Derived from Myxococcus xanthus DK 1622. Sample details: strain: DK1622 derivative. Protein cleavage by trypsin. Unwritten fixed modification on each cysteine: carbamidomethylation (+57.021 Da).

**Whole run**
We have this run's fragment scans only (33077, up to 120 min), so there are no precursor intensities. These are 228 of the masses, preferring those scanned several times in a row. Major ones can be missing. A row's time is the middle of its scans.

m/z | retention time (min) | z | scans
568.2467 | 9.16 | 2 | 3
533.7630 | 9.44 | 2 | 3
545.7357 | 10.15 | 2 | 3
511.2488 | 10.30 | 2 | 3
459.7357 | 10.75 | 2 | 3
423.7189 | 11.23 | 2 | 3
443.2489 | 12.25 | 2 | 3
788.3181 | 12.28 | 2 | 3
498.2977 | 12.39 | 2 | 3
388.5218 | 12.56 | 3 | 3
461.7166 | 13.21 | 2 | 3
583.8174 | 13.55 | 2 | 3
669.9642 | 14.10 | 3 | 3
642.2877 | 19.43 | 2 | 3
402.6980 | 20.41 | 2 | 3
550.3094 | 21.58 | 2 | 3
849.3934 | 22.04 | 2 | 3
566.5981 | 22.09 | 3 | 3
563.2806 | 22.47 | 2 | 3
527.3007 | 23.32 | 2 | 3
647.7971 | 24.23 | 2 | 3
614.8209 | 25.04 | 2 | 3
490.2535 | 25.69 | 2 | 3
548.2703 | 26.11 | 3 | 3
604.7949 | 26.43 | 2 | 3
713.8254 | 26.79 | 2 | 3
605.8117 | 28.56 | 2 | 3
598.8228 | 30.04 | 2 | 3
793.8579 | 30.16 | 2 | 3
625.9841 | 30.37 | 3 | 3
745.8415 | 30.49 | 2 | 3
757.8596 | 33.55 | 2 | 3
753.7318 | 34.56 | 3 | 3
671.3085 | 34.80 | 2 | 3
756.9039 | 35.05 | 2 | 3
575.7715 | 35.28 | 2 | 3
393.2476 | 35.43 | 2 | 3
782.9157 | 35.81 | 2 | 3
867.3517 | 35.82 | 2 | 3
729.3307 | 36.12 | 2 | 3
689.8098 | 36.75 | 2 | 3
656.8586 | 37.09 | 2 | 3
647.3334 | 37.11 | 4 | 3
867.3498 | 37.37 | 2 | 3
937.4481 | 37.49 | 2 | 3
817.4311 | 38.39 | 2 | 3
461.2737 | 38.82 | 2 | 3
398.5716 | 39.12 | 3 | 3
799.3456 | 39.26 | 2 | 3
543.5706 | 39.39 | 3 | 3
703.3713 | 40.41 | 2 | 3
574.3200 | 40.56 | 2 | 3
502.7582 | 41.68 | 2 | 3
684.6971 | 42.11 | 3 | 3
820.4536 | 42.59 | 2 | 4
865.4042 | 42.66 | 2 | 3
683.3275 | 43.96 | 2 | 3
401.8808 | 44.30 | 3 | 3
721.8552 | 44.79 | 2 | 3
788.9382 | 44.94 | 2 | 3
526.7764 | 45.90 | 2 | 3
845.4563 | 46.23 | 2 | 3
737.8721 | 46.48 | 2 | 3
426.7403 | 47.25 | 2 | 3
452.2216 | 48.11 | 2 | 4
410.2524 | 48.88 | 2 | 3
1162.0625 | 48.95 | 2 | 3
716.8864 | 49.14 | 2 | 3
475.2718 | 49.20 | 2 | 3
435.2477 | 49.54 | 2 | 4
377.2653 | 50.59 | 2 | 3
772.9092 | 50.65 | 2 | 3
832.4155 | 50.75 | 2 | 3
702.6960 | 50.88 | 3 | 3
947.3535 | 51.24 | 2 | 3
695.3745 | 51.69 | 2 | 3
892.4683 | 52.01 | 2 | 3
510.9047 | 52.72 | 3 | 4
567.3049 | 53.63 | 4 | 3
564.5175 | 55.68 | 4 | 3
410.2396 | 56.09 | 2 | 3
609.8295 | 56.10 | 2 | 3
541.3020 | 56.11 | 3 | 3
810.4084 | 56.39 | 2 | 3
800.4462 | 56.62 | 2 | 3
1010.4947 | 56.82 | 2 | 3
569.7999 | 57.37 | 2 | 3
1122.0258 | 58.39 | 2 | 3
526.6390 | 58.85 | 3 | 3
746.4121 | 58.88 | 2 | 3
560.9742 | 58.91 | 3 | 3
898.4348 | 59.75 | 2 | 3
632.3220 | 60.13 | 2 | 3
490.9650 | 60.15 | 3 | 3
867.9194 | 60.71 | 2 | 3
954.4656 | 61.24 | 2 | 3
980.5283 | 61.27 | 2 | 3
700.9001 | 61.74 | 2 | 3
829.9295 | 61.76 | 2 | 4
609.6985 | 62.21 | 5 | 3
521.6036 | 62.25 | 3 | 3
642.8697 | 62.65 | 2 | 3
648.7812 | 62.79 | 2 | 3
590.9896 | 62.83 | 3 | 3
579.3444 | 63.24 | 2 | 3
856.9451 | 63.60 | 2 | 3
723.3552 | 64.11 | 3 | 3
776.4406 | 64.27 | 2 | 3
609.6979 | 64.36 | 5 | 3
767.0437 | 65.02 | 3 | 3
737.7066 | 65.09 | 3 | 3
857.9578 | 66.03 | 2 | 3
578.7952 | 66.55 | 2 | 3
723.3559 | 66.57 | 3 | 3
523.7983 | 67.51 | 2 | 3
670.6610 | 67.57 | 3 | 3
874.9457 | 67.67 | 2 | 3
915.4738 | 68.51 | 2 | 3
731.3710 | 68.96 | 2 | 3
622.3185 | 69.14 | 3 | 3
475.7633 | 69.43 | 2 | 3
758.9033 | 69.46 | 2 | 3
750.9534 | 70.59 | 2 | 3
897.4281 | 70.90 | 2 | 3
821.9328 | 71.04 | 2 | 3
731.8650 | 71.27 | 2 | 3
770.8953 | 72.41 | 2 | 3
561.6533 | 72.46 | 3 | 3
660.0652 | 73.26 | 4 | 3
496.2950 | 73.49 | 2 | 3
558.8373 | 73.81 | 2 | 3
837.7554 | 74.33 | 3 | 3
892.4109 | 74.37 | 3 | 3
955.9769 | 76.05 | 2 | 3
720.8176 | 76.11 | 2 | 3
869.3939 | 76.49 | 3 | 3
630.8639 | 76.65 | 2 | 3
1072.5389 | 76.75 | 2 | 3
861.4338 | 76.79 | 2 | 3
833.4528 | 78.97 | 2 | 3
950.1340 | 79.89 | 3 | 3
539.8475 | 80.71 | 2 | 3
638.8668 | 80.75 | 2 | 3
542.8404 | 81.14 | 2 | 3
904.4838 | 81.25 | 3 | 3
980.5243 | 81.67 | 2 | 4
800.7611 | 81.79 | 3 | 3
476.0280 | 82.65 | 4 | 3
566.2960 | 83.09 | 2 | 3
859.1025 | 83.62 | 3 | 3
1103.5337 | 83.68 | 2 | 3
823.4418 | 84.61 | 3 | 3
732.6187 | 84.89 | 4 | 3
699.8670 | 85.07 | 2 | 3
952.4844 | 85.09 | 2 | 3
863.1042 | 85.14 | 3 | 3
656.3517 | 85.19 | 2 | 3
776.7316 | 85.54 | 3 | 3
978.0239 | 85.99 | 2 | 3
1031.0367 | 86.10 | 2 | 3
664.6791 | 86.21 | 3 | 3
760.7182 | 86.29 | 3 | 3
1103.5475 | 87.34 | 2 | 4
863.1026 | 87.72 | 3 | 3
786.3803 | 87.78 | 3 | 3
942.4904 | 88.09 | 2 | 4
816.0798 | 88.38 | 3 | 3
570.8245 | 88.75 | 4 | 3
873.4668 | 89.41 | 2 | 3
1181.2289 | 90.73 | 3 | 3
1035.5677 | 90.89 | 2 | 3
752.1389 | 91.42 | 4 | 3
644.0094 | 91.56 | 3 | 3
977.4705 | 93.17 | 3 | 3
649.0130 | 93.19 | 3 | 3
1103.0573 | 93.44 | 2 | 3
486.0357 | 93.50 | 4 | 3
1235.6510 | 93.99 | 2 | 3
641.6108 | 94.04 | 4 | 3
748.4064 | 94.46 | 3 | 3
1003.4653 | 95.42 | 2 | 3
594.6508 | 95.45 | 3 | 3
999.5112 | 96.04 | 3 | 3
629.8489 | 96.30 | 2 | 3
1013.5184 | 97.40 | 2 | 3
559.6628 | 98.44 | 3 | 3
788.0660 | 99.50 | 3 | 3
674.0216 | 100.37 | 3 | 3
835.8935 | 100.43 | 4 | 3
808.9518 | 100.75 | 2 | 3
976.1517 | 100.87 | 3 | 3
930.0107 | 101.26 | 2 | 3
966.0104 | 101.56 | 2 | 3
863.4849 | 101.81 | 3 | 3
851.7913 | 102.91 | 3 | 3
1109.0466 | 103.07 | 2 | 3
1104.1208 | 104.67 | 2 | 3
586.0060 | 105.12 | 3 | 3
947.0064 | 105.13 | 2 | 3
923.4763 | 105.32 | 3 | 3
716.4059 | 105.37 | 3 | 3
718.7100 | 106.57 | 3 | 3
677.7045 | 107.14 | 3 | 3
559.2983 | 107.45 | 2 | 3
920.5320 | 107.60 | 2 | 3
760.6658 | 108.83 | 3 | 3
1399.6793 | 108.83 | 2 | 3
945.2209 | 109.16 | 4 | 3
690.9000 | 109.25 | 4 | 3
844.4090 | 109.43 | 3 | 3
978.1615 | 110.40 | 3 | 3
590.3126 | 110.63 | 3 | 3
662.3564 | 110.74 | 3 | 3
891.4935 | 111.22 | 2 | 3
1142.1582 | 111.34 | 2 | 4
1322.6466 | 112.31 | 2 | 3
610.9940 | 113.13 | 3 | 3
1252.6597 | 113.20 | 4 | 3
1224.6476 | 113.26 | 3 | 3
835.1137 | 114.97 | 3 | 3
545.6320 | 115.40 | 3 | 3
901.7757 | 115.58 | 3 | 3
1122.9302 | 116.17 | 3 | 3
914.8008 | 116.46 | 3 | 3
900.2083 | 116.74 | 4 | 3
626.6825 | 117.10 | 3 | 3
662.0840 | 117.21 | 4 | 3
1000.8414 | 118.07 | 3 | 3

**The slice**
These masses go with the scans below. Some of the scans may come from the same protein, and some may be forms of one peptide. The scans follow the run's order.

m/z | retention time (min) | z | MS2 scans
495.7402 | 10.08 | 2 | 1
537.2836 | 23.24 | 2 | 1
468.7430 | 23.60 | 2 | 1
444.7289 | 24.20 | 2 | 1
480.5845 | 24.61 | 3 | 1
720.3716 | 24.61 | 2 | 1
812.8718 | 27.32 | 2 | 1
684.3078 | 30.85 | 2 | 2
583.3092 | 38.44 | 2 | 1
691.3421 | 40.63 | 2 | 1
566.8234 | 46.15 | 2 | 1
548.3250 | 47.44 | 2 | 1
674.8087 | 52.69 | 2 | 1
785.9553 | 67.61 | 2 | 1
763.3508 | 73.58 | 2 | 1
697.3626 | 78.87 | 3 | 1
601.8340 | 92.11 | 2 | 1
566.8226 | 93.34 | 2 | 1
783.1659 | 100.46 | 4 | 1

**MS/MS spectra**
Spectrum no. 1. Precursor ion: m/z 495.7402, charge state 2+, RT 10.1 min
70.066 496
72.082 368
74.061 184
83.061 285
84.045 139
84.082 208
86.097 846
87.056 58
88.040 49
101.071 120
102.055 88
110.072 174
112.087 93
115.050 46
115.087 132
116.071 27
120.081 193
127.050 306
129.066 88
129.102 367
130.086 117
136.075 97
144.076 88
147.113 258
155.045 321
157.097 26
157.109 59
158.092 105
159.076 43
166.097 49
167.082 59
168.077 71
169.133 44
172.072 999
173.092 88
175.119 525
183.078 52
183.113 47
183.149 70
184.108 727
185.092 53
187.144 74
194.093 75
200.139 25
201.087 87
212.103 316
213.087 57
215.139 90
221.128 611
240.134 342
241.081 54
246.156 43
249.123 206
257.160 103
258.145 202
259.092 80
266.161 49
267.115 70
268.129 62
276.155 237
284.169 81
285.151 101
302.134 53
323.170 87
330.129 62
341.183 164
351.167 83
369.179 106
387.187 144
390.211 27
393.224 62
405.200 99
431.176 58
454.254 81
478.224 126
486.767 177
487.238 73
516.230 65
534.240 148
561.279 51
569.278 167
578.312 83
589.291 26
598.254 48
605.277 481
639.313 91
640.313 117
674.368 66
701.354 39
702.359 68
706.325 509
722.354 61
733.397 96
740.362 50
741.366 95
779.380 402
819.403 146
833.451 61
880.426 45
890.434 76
Proposed peptide: GNLTAEEEK
Posterior probability: 99%
Protein: DUF1844 domain-containing protein (MXAN_5089, Q1D280)
Fragment matches: y1 (147.113); y2 (276.155); y3 (405.200); y4 (534.240); y5 (605.277); y6 (706.325); y7 (819.403); b2 (172.072); y1-H2O (129.102); y1-NH3 (130.086); y2-H2O (258.145); y3-H2O (387.187); y4-H2O (516.230); b2-NH3 (155.045); b3-NH3 (268.129); b4-NH3 (369.179); a2 (144.076); a3 (257.160); internal-TAE (302.134); internal-AEE (330.129); internal-TAEE (431.176); imm(T) (74.061); imm(E-H2O) (84.045); imm(K-NH3) (84.082); imm(L/I) (86.097); imm(N) (87.056); imm(E) (102.055)

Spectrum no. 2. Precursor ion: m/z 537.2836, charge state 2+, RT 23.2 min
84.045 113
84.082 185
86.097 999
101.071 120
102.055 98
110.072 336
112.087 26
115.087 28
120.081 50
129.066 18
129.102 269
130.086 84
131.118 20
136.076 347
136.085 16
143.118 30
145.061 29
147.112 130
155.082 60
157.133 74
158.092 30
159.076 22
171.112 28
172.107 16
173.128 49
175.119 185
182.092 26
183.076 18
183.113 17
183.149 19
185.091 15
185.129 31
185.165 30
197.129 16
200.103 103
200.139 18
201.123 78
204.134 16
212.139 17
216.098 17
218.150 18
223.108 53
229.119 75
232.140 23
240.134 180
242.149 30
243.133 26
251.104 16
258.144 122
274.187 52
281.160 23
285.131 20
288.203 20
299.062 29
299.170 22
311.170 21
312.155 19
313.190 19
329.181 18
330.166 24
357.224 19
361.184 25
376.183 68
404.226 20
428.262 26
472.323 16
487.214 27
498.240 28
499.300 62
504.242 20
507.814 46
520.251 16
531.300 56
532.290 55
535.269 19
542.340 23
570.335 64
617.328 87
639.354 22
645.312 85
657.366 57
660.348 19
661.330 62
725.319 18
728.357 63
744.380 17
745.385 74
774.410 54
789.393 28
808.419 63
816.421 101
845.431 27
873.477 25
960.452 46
Proposed peptide: GSLAQLQNDK
Posterior probability: 99%
Protein: TPR domain protein (MXAN_3736, Q1D602)
Fragment matches: y1 (147.112); y3 (376.183); y4 (504.242); y5 (617.328); y6 (745.385); y7 (816.421); b2 (145.061); b3 (258.144); b4 (329.181); y1-H2O (129.102); y1-NH3 (130.086); y4-NH3 (487.214); y6-NH3 (728.357); b3-H2O (240.134); b4-H2O (311.170); imm(Q-NH3) (84.045); imm(K-NH3) (84.082); imm(L/I) (86.097); imm(Q) (101.071)

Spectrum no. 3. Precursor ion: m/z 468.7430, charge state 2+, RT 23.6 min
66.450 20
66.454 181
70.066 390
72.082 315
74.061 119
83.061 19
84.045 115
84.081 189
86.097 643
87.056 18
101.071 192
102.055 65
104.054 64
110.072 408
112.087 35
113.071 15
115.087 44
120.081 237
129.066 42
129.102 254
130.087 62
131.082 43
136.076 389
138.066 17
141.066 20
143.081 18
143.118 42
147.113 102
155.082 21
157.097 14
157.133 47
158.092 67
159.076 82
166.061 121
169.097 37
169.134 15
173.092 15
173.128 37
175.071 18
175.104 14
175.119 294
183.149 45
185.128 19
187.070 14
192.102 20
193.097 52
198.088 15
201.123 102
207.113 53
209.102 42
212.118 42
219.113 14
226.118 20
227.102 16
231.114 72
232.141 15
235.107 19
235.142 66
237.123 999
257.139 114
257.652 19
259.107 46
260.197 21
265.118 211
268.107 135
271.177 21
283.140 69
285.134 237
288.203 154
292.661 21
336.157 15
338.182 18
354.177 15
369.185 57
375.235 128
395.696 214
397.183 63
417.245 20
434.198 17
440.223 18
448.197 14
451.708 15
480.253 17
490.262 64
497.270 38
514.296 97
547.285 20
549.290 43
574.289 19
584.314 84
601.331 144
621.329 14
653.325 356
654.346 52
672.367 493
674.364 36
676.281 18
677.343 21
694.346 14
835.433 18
Proposed peptide: TYASPELR
Posterior probability: 99%
Protein: Phosphomannomutase/phosphoglucomutase (algC, Q1CYA1)
Fragment matches: y1 (175.119); y2 (288.203); y3 (417.245); y4 (514.296); y4++ (257.652); y5 (601.331); y6 (672.367); y7 (835.433); b2 (265.118); b3 (336.157); y1-NH3 (158.092); y2-NH3 (271.177); y4-NH3 (497.270); a1 (74.061); a2 (237.123); internal-AS-CO (131.082); internal-AS-H2O (141.066); internal-AS (159.076); internal-YA-CO (207.113); internal-PE (227.102); internal-YA (235.107); imm(P) (70.066); imm(E-H2O) (84.045); imm(L/I) (86.097); imm(E) (102.055); imm(R-NH3) (112.087); imm(Y) (136.076)

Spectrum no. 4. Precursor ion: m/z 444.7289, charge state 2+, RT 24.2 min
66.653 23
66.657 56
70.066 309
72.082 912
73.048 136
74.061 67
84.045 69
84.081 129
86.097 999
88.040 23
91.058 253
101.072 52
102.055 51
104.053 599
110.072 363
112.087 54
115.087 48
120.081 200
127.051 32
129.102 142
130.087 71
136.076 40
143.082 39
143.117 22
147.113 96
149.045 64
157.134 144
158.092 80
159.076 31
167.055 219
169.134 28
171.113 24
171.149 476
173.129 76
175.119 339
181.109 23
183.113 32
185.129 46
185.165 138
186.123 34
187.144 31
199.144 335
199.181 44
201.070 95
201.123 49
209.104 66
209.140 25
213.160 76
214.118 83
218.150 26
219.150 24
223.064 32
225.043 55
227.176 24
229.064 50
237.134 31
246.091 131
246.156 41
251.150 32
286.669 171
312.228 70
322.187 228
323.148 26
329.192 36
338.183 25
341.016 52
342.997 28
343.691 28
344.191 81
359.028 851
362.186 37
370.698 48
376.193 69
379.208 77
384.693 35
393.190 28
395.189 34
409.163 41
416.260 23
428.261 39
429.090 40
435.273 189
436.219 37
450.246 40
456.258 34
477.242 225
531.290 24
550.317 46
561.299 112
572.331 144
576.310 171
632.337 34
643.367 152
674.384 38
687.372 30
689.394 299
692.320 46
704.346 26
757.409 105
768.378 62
Proposed peptide: MNAHIFR
Posterior probability: 99%
Protein: Phosphomannomutase/phosphoglucomutase (algC, Q1CYA1)
Fragment matches: y1 (175.119); y2 (322.187); y3 (435.273); y4 (572.331); y4++ (286.669); y5 (643.367); y6 (757.409); y6++ (379.208); b2 (246.091); y1-NH3 (158.092); y6-NH3++ (370.698); b2-NH3 (229.064); p-NH3++ (436.219); internal-NAH (323.148); imm(L/I) (86.097); imm(M) (104.053); imm(H) (110.072); imm(R-NH3) (112.087); imm(F) (120.081)
Probable second peptide in the scan: VVLVTGGSR, 2+, precursor 444.27. Ions: b2 (199.144); b3 (312.228); y4 (376.193); y5 (477.242); y6 (576.310); y7 (689.394)

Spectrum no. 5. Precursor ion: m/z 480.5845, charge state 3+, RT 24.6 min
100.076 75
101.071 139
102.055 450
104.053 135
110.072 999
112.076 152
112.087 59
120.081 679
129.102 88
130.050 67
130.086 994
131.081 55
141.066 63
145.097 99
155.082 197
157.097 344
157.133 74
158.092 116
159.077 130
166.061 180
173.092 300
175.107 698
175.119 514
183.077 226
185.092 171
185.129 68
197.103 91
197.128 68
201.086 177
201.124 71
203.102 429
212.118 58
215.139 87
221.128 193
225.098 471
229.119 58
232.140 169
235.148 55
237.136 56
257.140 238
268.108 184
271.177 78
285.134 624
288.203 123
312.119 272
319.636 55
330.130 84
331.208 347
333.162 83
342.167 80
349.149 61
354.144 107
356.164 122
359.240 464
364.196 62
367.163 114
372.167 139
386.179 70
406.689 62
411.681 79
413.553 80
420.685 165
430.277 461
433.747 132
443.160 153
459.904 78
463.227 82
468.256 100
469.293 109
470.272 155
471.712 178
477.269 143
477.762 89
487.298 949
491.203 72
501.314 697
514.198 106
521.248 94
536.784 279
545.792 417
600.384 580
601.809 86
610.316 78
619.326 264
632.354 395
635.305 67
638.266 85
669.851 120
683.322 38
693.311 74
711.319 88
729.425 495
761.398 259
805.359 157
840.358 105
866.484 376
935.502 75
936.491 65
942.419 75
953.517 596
Proposed peptide: TTFHSHEIQALR
Posterior probability: 99%
Protein: Phosphomannomutase/phosphoglucomutase (algC, Q1CYA1)
Fragment matches: y1 (175.119); y2 (288.203); y3 (359.240); y4 (487.298); y5 (600.384); y6 (729.425); y7 (866.484); y7++ (433.747); y8 (953.517); y9++ (545.792); y9+++ (364.196); y10++ (619.326); y11++ (669.851); b2 (203.102); b6 (711.319); b6++ (356.164); b7 (840.358); b7++ (420.685); y1-NH3 (158.092); y2-NH3 (271.177); y4-NH3 (470.272); y8-H2O (935.502); y8-NH3 (936.491); y8-H2O++ (468.256); y9-H2O++ (536.784); y10-H2O++ (610.316); b2-H2O (185.092); b6-H2O (693.311); b7-H2O++ (411.681); a2 (175.107); a6 (683.322); internal-AL-CO (157.133); internal-AL (185.129); internal-HS-CO (197.103); internal-HS (225.098); internal-FH-CO (257.140); internal-FH (285.134); internal-SHE (354.144); internal-FHS (372.167); internal-TFH (386.179); internal-HSHE (491.203); imm(Q) (101.071); imm(E) (102.055); imm(H) (110.072); imm(R-NH3) (112.087); imm(F) (120.081)

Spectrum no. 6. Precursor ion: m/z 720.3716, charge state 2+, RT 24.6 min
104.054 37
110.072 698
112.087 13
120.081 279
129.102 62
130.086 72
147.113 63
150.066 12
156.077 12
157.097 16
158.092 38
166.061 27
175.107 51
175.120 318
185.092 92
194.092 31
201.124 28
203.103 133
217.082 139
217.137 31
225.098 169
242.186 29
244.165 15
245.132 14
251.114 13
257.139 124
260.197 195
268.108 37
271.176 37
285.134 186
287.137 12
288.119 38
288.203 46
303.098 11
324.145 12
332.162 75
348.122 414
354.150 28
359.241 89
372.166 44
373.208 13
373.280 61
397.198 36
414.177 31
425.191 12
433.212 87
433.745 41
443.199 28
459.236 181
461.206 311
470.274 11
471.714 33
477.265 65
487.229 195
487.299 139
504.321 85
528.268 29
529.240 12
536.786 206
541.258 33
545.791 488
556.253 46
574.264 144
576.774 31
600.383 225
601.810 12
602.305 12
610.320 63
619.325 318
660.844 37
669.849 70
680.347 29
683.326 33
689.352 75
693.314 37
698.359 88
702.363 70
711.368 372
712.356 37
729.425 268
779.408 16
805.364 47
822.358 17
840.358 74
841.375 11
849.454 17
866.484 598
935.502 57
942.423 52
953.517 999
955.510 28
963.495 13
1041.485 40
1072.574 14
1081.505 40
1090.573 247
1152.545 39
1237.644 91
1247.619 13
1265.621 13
The same neutral mass as scan 5, in a different charge state and at about the same time. The peaks in common include that scan's y5, y6, y7, y7++, y8, y9++, y10++ and y11++.
Proposed peptide: TTFHSHEIQALR
Posterior probability: 99%
Protein: Phosphomannomutase/phosphoglucomutase (algC, Q1CYA1)
Fragment matches: y1 (175.120); y2 (288.203); y3 (359.241); y4 (487.299); y5 (600.383); y6 (729.425); y7 (866.484); y7++ (433.745); y8 (953.517); y8++ (477.265); y9 (1090.573); y9++ (545.791); y10 (1237.644); y10++ (619.325); y11++ (669.849); b2 (203.103); b4 (487.229); b5 (574.264); b7 (840.358); b9 (1081.505); b9++ (541.258); b10 (1152.545); b10++ (576.774); b11 (1265.621); y1-NH3 (158.092); y2-NH3 (271.176); y4-NH3 (470.274); y7-NH3 (849.454); y8-H2O (935.502); y9-H2O++ (536.786); y10-H2O++ (610.320); y11-H2O++ (660.844); b2-H2O (185.092); b3-H2O (332.162); b5-H2O (556.253); b6-H2O (693.314); b7-H2O (822.358); b11-H2O (1247.619); a2 (175.107); a4 (459.236); p-H2O++ (711.368); internal-HS (225.098); internal-FH-CO (257.139); internal-FH (285.134); internal-FHS (372.166); imm(H) (110.072); imm(R-NH3) (112.087); imm(F) (120.081)
Probable second peptide in the scan: ATDIVHNCGLGER, 2+, precursor 721.35. Ions: b3 (288.119); y7 (805.364); y8 (942.423); y9 (1041.485)

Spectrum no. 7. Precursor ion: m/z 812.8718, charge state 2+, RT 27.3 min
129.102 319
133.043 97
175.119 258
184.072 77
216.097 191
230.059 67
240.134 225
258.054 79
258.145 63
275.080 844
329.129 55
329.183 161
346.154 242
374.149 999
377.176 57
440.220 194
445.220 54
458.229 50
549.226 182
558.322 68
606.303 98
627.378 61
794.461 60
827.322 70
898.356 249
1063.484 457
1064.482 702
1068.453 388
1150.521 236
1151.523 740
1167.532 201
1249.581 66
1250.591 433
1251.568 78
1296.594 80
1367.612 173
Proposed peptide: EKAEVGIAYDGDSDR
Posterior probability: 90%
Protein: Phosphomannomutase/phosphoglucomutase (algC, Q1CYA1)
Fragment matches: y1 (175.119); y3 (377.176); y5 (549.226); y7 (827.322); y8 (898.356); y10 (1068.453); y11 (1167.532); y13 (1367.612); b2 (258.145); b3 (329.183); b4 (458.229); b2-H2O (240.134); b4-H2O (440.220)

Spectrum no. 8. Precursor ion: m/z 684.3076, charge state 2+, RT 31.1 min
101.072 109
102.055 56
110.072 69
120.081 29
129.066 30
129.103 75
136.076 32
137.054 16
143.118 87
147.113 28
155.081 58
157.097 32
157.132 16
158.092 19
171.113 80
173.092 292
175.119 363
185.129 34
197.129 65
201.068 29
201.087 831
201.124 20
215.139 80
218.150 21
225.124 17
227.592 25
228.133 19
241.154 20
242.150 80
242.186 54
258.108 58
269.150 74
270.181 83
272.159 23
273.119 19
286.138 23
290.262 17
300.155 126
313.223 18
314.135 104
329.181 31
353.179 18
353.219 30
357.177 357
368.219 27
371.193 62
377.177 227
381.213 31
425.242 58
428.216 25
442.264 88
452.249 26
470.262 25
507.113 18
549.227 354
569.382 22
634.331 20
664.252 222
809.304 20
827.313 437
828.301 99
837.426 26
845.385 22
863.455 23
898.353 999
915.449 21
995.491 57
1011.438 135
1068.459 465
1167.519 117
Relative to scan 7, this peptide measures about 257.13 Da lighter. Shared peaks include scan 7's y1, y3, y5, y7, y8, y10 and y11.
Proposed peptide: AEVGIAYDGDSDR
Posterior probability: 99%
Protein: Phosphomannomutase/phosphoglucomutase (algC, Q1CYA1)
Fragment matches: y1 (175.119); y3 (377.177); y5 (549.227); y6 (664.252); y7 (827.313); y8 (898.353); y9 (1011.438); y10 (1068.459); y11 (1167.519); b2 (201.087); b3 (300.155); b4 (357.177); b5 (470.262); y1-NH3 (158.092); y2-NH3 (273.119); y7-H2O (809.304); b5-H2O (452.249); a2 (173.092); a3 (272.159); a4 (329.181); a5 (442.264); internal-VG-CO (129.103); internal-GI-CO (143.118); internal-VG (157.097); internal-IA-CO (157.132); internal-GI (171.113); internal-IA (185.129); internal-GIA (242.150); internal-VGI (270.181); internal-EVG (286.138); imm(E) (102.055); imm(Y) (136.076)

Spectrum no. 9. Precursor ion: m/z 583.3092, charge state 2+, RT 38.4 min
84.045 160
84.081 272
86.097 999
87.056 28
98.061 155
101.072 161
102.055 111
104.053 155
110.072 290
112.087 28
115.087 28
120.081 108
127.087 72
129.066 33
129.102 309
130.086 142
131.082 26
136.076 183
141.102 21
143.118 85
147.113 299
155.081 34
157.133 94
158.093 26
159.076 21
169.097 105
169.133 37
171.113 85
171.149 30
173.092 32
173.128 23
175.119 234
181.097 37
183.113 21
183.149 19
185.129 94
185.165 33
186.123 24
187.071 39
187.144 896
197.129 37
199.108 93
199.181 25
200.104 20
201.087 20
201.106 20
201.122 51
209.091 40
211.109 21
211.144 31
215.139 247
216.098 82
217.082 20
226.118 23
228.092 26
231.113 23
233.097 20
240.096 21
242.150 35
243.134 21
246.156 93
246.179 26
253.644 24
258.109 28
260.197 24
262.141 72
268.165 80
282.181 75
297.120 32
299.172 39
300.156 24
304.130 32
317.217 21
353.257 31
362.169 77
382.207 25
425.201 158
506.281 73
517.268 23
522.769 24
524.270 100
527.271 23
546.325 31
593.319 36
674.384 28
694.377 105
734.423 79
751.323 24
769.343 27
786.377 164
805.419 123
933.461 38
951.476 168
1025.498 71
Proposed peptide: TLEQGLVYDK
Posterior probability: 99%
Protein: TPR domain protein (MXAN_3736, Q1D602)
Fragment matches: y1 (147.113); y2 (262.141); y3 (425.201); y4 (524.270); y6 (694.377); y8 (951.476); b2 (215.139); y1-H2O (129.102); y1-NH3 (130.086); y8-H2O (933.461); b2-H2O (197.129); a2 (187.144); internal-GL-CO (143.118); internal-GL (171.113); internal-EQ-H2O (240.096); internal-LE (243.134); internal-EQ (258.109); internal-QGL (299.172); imm(E-H2O) (84.045); imm(K-NH3) (84.081); imm(L/I) (86.097); imm(Q) (101.072); imm(E) (102.055); imm(Y) (136.076)

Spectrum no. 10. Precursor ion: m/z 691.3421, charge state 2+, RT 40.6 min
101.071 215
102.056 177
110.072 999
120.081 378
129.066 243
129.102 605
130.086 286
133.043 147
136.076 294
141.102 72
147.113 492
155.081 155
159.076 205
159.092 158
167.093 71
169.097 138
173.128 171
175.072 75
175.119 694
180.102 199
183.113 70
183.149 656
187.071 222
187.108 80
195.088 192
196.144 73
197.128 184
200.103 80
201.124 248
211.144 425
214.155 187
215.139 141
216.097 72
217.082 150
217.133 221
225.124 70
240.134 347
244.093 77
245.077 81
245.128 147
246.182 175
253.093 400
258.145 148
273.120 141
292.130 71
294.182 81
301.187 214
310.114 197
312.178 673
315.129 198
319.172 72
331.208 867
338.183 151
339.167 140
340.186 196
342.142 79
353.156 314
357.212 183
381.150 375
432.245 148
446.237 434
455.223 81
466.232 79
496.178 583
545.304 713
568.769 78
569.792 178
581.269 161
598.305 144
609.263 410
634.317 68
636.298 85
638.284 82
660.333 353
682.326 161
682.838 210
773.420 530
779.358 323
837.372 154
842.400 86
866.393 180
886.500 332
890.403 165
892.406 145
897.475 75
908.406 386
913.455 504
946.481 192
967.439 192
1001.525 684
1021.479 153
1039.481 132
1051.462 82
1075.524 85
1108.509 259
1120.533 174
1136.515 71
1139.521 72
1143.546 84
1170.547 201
Proposed peptide: DAGHDIIDVDGVR
Posterior probability: 99%
Protein: Phosphomannomutase/phosphoglucomutase (algC, Q1CYA1)
Fragment matches: y1 (175.119); y3 (331.208); y4 (446.237); y5 (545.304); y6 (660.333); y7 (773.420); y8 (886.500); y9 (1001.525); y10++ (569.792); y11++ (598.305); b2 (187.071); b3 (244.093); b4 (381.150); b5 (496.178); b6 (609.263); b8 (837.372); b10 (1051.462); a2 (159.076); a3 (216.097); a4 (353.156); a6 (581.269); p-H2O++ (682.326); internal-GHD (310.114); imm(H) (110.072)

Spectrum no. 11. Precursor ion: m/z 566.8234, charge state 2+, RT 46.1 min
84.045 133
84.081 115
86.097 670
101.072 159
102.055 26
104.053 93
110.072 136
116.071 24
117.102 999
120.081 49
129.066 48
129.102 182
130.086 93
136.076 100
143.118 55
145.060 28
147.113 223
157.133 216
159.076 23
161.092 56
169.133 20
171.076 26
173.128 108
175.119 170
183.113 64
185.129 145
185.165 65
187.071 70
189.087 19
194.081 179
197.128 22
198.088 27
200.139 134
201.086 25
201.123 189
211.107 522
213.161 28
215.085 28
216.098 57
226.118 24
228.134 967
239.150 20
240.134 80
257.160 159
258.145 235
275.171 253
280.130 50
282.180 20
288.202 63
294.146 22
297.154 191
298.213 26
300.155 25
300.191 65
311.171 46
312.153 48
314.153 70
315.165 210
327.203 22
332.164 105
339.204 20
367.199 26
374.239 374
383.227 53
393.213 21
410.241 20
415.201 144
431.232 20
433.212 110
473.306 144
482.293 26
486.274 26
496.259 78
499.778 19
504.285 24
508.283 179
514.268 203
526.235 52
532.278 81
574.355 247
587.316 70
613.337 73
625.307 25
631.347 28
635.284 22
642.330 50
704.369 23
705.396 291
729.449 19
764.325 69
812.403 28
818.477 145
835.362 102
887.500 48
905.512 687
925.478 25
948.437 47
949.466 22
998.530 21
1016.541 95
Proposed peptide: VQSLMTVVQK
Posterior probability: 99%
Protein: TPR domain protein (MXAN_3736, Q1D602)
Fragment matches: y1 (147.113); y2 (275.171); y3 (374.239); y4 (473.306); y5 (574.355); y6 (705.396); y7 (818.477); y8 (905.512); b2 (228.134); b3 (315.165); y1-H2O (129.102); y1-NH3 (130.086); y2-H2O (257.160); y2-NH3 (258.145); y8-H2O (887.500); y9-NH3 (1016.541); y9-H2O++ (508.283); b2-NH3 (211.107); b3-H2O (297.154); b4-H2O (410.241); b6-H2O (642.330); a2 (200.139); internal-SL-CO (173.128); internal-SL-H2O (183.113); internal-QS-H2O (198.088); internal-SL (201.123); internal-QS (216.098); internal-TVV-H2O (282.180); internal-TVV (300.191); internal-SLM-H2O (314.153); internal-VVQ (327.203); internal-SLM (332.164); internal-MTVV (431.232); internal-SLMT (433.212); imm(Q-NH3) (84.045); imm(K-NH3) (84.081); imm(L/I) (86.097); imm(Q) (101.072); imm(M) (104.053)

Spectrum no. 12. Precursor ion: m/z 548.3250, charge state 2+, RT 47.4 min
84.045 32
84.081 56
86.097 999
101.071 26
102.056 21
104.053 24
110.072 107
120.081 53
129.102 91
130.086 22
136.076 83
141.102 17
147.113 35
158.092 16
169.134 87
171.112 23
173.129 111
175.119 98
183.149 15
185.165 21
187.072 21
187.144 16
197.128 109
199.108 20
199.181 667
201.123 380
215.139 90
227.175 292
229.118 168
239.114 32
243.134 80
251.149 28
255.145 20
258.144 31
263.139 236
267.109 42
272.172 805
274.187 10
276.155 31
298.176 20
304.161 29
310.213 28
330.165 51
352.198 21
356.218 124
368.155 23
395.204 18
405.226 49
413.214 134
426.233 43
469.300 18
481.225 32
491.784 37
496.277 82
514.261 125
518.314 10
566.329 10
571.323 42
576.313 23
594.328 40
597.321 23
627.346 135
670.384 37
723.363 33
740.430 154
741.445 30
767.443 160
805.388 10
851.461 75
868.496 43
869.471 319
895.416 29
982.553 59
Proposed peptide: LLEILTHEK
Posterior probability: 99%
Protein: Phosphomannomutase/phosphoglucomutase (algC, Q1CYA1)
Fragment matches: y1 (147.113); y2 (276.155); y3 (413.214); y4 (514.261); y5 (627.346); y6 (740.430); y7 (869.471); y8 (982.553); y8++ (491.784); b2 (227.175); b3 (356.218); b4 (469.300); y1-H2O (129.102); y1-NH3 (130.086); y2-H2O (258.144); y3-H2O (395.204); y7-H2O (851.461); y7-H2O++ (426.233); a2 (199.181); internal-LT-CO (187.144); internal-LT-H2O (197.128); internal-LT (215.139); internal-TH (239.114); internal-LE (243.134); internal-HE (267.109); internal-LTH (352.198); internal-THE (368.155); imm(E-H2O) (84.045); imm(K-NH3) (84.081); imm(L/I) (86.097); imm(E) (102.056); imm(H) (110.072)

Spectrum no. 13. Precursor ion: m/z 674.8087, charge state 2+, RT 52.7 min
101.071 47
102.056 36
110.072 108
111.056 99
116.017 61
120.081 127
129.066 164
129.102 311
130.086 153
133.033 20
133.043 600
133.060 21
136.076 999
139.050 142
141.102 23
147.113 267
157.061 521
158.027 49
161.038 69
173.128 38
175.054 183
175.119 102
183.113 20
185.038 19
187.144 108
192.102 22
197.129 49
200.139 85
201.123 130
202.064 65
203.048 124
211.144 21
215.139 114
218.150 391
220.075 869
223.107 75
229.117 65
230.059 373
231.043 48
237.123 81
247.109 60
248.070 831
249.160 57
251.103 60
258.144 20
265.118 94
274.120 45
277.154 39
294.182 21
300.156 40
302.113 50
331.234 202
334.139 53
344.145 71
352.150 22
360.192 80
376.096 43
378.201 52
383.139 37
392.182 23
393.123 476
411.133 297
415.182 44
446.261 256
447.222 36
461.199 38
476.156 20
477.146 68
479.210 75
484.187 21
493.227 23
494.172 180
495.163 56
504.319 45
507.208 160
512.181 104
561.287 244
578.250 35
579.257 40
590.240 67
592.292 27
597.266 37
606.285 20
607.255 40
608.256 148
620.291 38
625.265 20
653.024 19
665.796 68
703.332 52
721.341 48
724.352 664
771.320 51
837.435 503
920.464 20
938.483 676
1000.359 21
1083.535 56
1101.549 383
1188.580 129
Proposed peptide: CSYTLYDDIAK
Posterior probability: 99%
Protein: Phosphomannomutase/phosphoglucomutase (algC, Q1CYA1)
Fragment matches: y1 (147.113); y2 (218.150); y3 (331.234); y4 (446.261); y5 (561.287); y6 (724.352); y7 (837.435); y8 (938.483); y9 (1101.549); y10 (1188.580); b2 (248.070); b3 (411.133); b4 (512.181); b5 (625.265); y1-H2O (129.102); y1-NH3 (130.086); y2-H2O (200.139); y2-NH3 (201.123); y8-H2O (920.464); y9-H2O (1083.535); b2-H2O (230.059); b3-H2O (393.123); b4-H2O (494.172); b5-H2O (607.255); a1 (133.043); a2 (220.075); a3 (383.139); a4 (484.187); a5 (597.266); p-H2O++ (665.796); internal-TL-CO (187.144); internal-TL-H2O (197.129); internal-TL (215.139); internal-SY-CO (223.107); internal-DI (229.117); internal-YT-CO (237.123); internal-YT-H2O (247.109); internal-LY-CO (249.160); internal-SY (251.103); internal-YT (265.118); internal-LY (277.154); internal-DIA (300.156); internal-SYT-H2O (334.139); internal-DDI (344.145); internal-SYT (352.150); internal-YTL-H2O (360.192); internal-YTL (378.201); internal-LYD (392.182); internal-DDIA (415.182); internal-TLYD (493.227); internal-LYDD (507.208); imm(Y) (136.076)

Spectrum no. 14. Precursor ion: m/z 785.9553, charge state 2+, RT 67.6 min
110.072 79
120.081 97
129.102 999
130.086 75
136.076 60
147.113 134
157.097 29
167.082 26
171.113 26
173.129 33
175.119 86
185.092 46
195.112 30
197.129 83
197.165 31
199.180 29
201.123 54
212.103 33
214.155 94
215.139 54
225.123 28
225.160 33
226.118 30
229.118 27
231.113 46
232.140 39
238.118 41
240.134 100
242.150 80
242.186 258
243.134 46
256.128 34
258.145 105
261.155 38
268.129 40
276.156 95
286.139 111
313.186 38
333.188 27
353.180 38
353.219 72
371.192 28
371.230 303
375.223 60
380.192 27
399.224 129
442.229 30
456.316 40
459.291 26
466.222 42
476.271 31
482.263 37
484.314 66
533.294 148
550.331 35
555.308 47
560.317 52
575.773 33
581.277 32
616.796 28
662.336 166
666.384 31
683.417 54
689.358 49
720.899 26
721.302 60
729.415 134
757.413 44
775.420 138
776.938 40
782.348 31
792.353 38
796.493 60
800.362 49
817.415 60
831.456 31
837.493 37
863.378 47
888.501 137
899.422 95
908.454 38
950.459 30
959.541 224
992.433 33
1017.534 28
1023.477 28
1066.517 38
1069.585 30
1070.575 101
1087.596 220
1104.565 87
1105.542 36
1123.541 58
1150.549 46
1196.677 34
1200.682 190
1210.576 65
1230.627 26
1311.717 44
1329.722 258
Proposed peptide: LKEIQALIEGTVEK
Posterior probability: 99%
Protein: Phosphomannomutase/phosphoglucomutase (algC, Q1CYA1)
Fragment matches: y1 (147.113); y2 (276.156); y3 (375.223); y4 (476.271); y5 (533.294); y6 (662.336); y7 (775.420); y8 (888.501); y9 (959.541); y10 (1087.596); y11 (1200.682); y12 (1329.722); y13++ (729.415); b2 (242.186); b3 (371.230); b4 (484.314); b7 (796.493); b11 (1196.677); y1-H2O (129.102); y1-NH3 (130.086); y2-H2O (258.145); y7-H2O (757.413); y10-H2O (1069.585); y10-NH3 (1070.575); y12-H2O (1311.717); y13-NH3++ (720.899); b2-NH3 (225.160); b3-H2O (353.219); b6-NH3 (666.384); a4 (456.316); internal-TV-CO (173.129); internal-TV (201.123); internal-IQ-CO (214.155); internal-EI-CO (215.139); internal-EI-H2O (225.123); internal-VE (229.118); internal-IQ (242.150); internal-EI (243.134); internal-IQA (313.186); internal-EIQ-H2O (353.180); internal-EIQ (371.192); internal-EIQA (442.229)
Probable second peptide in the scan: EHIGESFVPSAVSSLQESGALGR, 3+, precursor 786.40. Ions: y1 (175.119); y2 (232.140); b3 (380.192); y6 (560.317); y7 (689.358); b7 (800.362); y8 (817.415); b8 (899.422); y10 (1017.534); y11 (1104.565)

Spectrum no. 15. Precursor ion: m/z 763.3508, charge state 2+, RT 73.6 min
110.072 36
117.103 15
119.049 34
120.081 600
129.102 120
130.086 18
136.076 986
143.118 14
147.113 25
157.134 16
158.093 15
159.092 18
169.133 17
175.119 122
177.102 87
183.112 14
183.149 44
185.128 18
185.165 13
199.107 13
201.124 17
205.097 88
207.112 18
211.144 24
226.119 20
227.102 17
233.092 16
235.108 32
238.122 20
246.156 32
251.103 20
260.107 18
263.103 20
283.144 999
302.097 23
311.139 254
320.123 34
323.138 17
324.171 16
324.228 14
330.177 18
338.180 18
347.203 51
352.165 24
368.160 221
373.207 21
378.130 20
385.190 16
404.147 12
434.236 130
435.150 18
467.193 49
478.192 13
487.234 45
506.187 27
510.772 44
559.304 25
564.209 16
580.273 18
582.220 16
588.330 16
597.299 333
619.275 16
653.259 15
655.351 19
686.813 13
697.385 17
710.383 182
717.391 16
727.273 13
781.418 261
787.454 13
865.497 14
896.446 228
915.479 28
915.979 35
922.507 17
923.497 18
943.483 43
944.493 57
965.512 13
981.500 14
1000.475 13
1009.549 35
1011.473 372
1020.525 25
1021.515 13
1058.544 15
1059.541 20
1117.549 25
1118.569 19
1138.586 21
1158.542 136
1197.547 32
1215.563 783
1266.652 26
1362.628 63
Proposed peptide: YFGFDDAIYSTAR
Posterior probability: 99%
Protein: Phosphomannomutase/phosphoglucomutase (algC, Q1CYA1)
Fragment matches: y1 (175.119); y2 (246.156); y3 (347.203); y4 (434.236); y5 (597.299); y6 (710.383); y7 (781.418); y8 (896.446); y9 (1011.473); y10 (1158.542); y11 (1215.563); y12 (1362.628); b2 (311.139); b3 (368.160); y1-NH3 (158.093); y3-NH3 (330.177); y5-NH3 (580.273); y11-H2O (1197.547); b6-H2O (727.273); a2 (283.144); internal-AI-CO (157.134); internal-FG-CO (177.102); internal-AI (185.128); internal-FG (205.097); internal-YS-H2O (233.092); internal-FD-CO (235.108); internal-YS (251.103); internal-FD (263.103); internal-DDA (302.097); internal-GFD (320.123); internal-FGF (352.165); internal-FDD (378.130); internal-GFDD (435.150); internal-FGFD (467.193); imm(F) (120.081); imm(Y) (136.076)

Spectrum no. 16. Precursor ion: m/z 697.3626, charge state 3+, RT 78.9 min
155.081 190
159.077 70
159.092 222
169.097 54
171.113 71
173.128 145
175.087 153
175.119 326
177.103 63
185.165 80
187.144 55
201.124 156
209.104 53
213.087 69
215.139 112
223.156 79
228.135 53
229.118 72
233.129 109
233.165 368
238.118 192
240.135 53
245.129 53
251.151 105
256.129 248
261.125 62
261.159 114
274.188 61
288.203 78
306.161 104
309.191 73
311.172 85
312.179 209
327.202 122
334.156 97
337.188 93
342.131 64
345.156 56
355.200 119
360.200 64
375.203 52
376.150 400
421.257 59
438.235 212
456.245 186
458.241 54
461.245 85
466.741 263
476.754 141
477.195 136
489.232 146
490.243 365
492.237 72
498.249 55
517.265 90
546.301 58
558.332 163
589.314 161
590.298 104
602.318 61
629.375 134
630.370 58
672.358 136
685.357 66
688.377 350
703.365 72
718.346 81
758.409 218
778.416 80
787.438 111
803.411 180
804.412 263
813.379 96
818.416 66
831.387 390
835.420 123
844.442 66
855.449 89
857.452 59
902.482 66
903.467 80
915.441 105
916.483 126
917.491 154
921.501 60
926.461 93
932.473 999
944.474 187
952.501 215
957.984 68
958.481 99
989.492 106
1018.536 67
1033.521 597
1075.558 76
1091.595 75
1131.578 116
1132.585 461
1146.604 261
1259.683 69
Proposed peptide: PGTVTPYDIITPYNHFVR
Posterior probability: 99%
Protein: Phosphomannomutase/phosphoglucomutase (algC, Q1CYA1)
Fragment matches: y1 (175.119); y2 (274.188); y3 (421.257); y5 (672.358); y6 (835.420); y7 (932.473); y7++ (466.741); y8 (1033.521); y8++ (517.265); y9 (1146.604); y10 (1259.683); b2 (155.081); b3 (256.129); b4 (355.200); b5 (456.245); b8 (831.387); b9 (944.474); b17++ (958.481); y7-NH3 (915.441); b3-H2O (238.118); b4-H2O (337.188); b5-H2O (438.235); b8-H2O (813.379); b9-H2O (926.461); a3 (228.135); a4 (327.202); a9 (916.483); internal-PYD (376.150); internal-TPYD (477.195); internal-PYDI (489.232); internal-NHFV (498.249); internal-PYDII (602.318); internal-PYDIIT (703.365)

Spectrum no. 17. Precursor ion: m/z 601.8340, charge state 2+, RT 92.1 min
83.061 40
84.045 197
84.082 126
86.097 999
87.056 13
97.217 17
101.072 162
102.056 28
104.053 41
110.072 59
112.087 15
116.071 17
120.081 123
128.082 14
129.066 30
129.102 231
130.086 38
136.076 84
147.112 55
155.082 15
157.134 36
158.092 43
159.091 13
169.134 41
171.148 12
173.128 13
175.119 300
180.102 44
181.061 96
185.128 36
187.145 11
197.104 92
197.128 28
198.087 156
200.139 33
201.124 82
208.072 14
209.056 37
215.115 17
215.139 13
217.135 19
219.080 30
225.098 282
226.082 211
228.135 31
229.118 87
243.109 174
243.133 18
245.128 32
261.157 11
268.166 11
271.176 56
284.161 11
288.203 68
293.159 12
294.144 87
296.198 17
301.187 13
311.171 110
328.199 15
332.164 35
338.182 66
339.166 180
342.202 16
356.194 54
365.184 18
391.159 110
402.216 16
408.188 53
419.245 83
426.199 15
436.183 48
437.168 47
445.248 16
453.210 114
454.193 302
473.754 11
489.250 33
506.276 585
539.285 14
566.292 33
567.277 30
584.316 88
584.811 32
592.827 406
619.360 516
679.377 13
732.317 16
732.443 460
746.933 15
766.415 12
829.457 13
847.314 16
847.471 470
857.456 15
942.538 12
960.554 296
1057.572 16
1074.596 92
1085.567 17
Proposed peptide: QNLDLLSMLR
Posterior probability: 99%
Protein: DUF1844 domain-containing protein (MXAN_5089, Q1D280)
Fragment matches: y1 (175.119); y2 (288.203); y3 (419.245); y4 (506.276); y5 (619.360); y6 (732.443); y7 (847.471); y8 (960.554); y9 (1074.596); b2 (243.109); b3 (356.194); y1-NH3 (158.092); y2-NH3 (271.176); y3-NH3 (402.216); y4-NH3 (489.250); y7-H2O (829.457); y8-H2O (942.538); y9-NH3 (1057.572); b2-H2O (225.098); b2-NH3 (226.082); b3-H2O (338.182); b3-NH3 (339.166); b4-H2O (453.210); b4-NH3 (454.193); b5-H2O (566.292); b5-NH3 (567.277); b6-H2O (679.377); b7-H2O (766.415); a1 (101.072); a2 (215.115); a3 (328.199); p-H2O++ (592.827); internal-LS-CO (173.128); internal-NL-CO (200.139); internal-LS (201.124); internal-SM (219.080); internal-NL (228.135); internal-LD (229.118); internal-LSM (332.164); internal-LDL (342.202); internal-LLSM (445.248); imm(Q-NH3) (84.045); imm(L/I) (86.097); imm(N) (87.056); imm(M) (104.053); imm(R-NH3) (112.087)

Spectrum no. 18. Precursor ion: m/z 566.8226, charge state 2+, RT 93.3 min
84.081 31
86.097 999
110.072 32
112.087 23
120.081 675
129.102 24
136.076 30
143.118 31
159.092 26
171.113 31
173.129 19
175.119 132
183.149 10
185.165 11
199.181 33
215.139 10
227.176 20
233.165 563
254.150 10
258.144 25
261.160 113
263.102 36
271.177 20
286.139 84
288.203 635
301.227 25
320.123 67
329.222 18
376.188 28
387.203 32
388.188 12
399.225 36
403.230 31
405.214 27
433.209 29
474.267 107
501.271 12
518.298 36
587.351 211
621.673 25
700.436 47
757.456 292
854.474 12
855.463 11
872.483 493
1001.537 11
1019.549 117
Proposed peptide: LFDGLLADLR
Posterior probability: 99%
Protein: DUF1844 domain-containing protein (MXAN_5089, Q1D280)
Fragment matches: y1 (175.119); y2 (288.203); y3 (403.230); y4 (474.267); y5 (587.351); y6 (700.436); y7 (757.456); y8 (872.483); y9 (1019.549); b2 (261.160); b3 (376.188); b4 (433.209); y2-NH3 (271.177); y8-H2O (854.474); y8-NH3 (855.463); y9-H2O (1001.537); y9-H2O++ (501.271); a2 (233.165); a4 (405.214); internal-GL-CO (143.118); internal-GL (171.113); internal-LL-CO (199.181); internal-LL (227.176); internal-FD (263.102); internal-DGL (286.139); internal-FDG (320.123); internal-DGLL (399.225); imm(L/I) (86.097); imm(R-NH3) (112.087); imm(F) (120.081)

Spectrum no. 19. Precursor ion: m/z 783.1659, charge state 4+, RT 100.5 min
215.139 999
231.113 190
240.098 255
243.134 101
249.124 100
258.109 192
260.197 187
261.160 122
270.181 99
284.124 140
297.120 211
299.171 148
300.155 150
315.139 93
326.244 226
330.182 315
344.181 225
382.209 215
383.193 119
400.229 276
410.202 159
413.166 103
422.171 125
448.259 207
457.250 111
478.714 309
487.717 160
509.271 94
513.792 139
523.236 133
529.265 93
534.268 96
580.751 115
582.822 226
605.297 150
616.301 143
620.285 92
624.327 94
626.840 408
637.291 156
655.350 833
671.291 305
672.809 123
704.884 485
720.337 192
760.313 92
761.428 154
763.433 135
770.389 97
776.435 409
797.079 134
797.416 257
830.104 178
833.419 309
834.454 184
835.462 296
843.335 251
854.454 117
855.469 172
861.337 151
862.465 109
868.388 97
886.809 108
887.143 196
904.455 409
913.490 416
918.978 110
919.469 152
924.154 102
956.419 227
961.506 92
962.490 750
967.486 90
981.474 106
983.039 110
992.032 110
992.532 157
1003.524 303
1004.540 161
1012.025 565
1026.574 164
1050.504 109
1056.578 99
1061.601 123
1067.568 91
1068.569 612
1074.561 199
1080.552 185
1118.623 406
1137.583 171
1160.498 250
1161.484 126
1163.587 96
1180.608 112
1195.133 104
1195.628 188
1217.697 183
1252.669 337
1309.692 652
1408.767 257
Proposed peptide: TLEQGLVYDKWQFLVGPELHSQIGMLK
Posterior probability: 99%
Protein: TPR domain protein (MXAN_3736, Q1D602)
Fragment matches: y2 (260.197); y4 (448.259); y7 (776.435); y8 (913.490); y8++ (457.250); y9 (1026.574); y9++ (513.792); y11 (1252.669); y11++ (626.840); y12 (1309.692); y12++ (655.350); y13 (1408.767); y13++ (704.884); y14++ (761.428); y17++ (992.032); y20++ (1195.133); y20+++ (797.079); y21+++ (830.104); y23+++ (886.809); b2 (215.139); b3 (344.181); b5 (529.265); internal-GLV (270.181); internal-GPE (284.124); internal-QGL (299.171); internal-VGPE (383.193); y20+++ iso1 (797.416); y23+++ iso1 (887.143); y17++ iso1 (992.532); y20++ iso1 (1195.628)

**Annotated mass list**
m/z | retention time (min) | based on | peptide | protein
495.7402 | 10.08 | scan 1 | GNLTAEEEK | DUF1844 domain-containing protein (Q1D280)
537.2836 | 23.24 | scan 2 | GSLAQLQNDK | TPR domain protein (Q1D602)
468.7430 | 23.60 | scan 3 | TYASPELR | algC
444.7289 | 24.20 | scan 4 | MNAHIFR | algC
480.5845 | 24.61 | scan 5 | TTFHSHEIQALR | algC
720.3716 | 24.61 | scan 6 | TTFHSHEIQALR | algC
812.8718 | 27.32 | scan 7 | EKAEVGIAYDGDSDR | algC
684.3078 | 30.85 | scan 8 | AEVGIAYDGDSDR | algC
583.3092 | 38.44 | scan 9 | TLEQGLVYDK | TPR domain protein (Q1D602)
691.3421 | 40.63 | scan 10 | DAGHDIIDVDGVR | algC
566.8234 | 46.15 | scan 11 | VQSLMTVVQK | TPR domain protein (Q1D602)
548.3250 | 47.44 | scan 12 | LLEILTHEK | algC
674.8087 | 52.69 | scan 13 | CSYTLYDDIAK | algC
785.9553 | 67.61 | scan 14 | LKEIQALIEGTVEK | algC
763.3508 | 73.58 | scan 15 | YFGFDDAIYSTAR | algC
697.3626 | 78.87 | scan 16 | PGTVTPYDIITPYNHFVR | algC
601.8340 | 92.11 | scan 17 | QNLDLLSMLR | DUF1844 domain-containing protein (Q1D280)
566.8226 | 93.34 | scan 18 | LFDGLLADLR | DUF1844 domain-containing protein (Q1D280)
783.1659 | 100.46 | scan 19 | TLEQGLVYDKWQFLVGPELHSQIGMLK | TPR domain protein (Q1D602)

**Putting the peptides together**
- Scans 1, 17 and 18: 3 peptides of DUF1844 domain-containing protein (MXAN_5089, Q1D280). These scans cover residues 63-72 and 77-95 of its 104 residues.
- Scans 2, 9, 11 and 19: 4 peptides of TPR domain protein (MXAN_3736, Q1D602). These scans cover residues 51-60, 82-108 and 201-210 of its 247 residues.
- Scans 3, 4, 5, 6, 7, 8, 10, 12, 13, 14, 15 and 16: 11 peptides of Phosphomannomutase/phosphoglucomutase (algC, Q1CYA1). These scans cover residues 1-7, 116-127, 141-158, 228-242, 281-291, 331-352, 365-372, 393-405 and 436-449 of its 456 residues.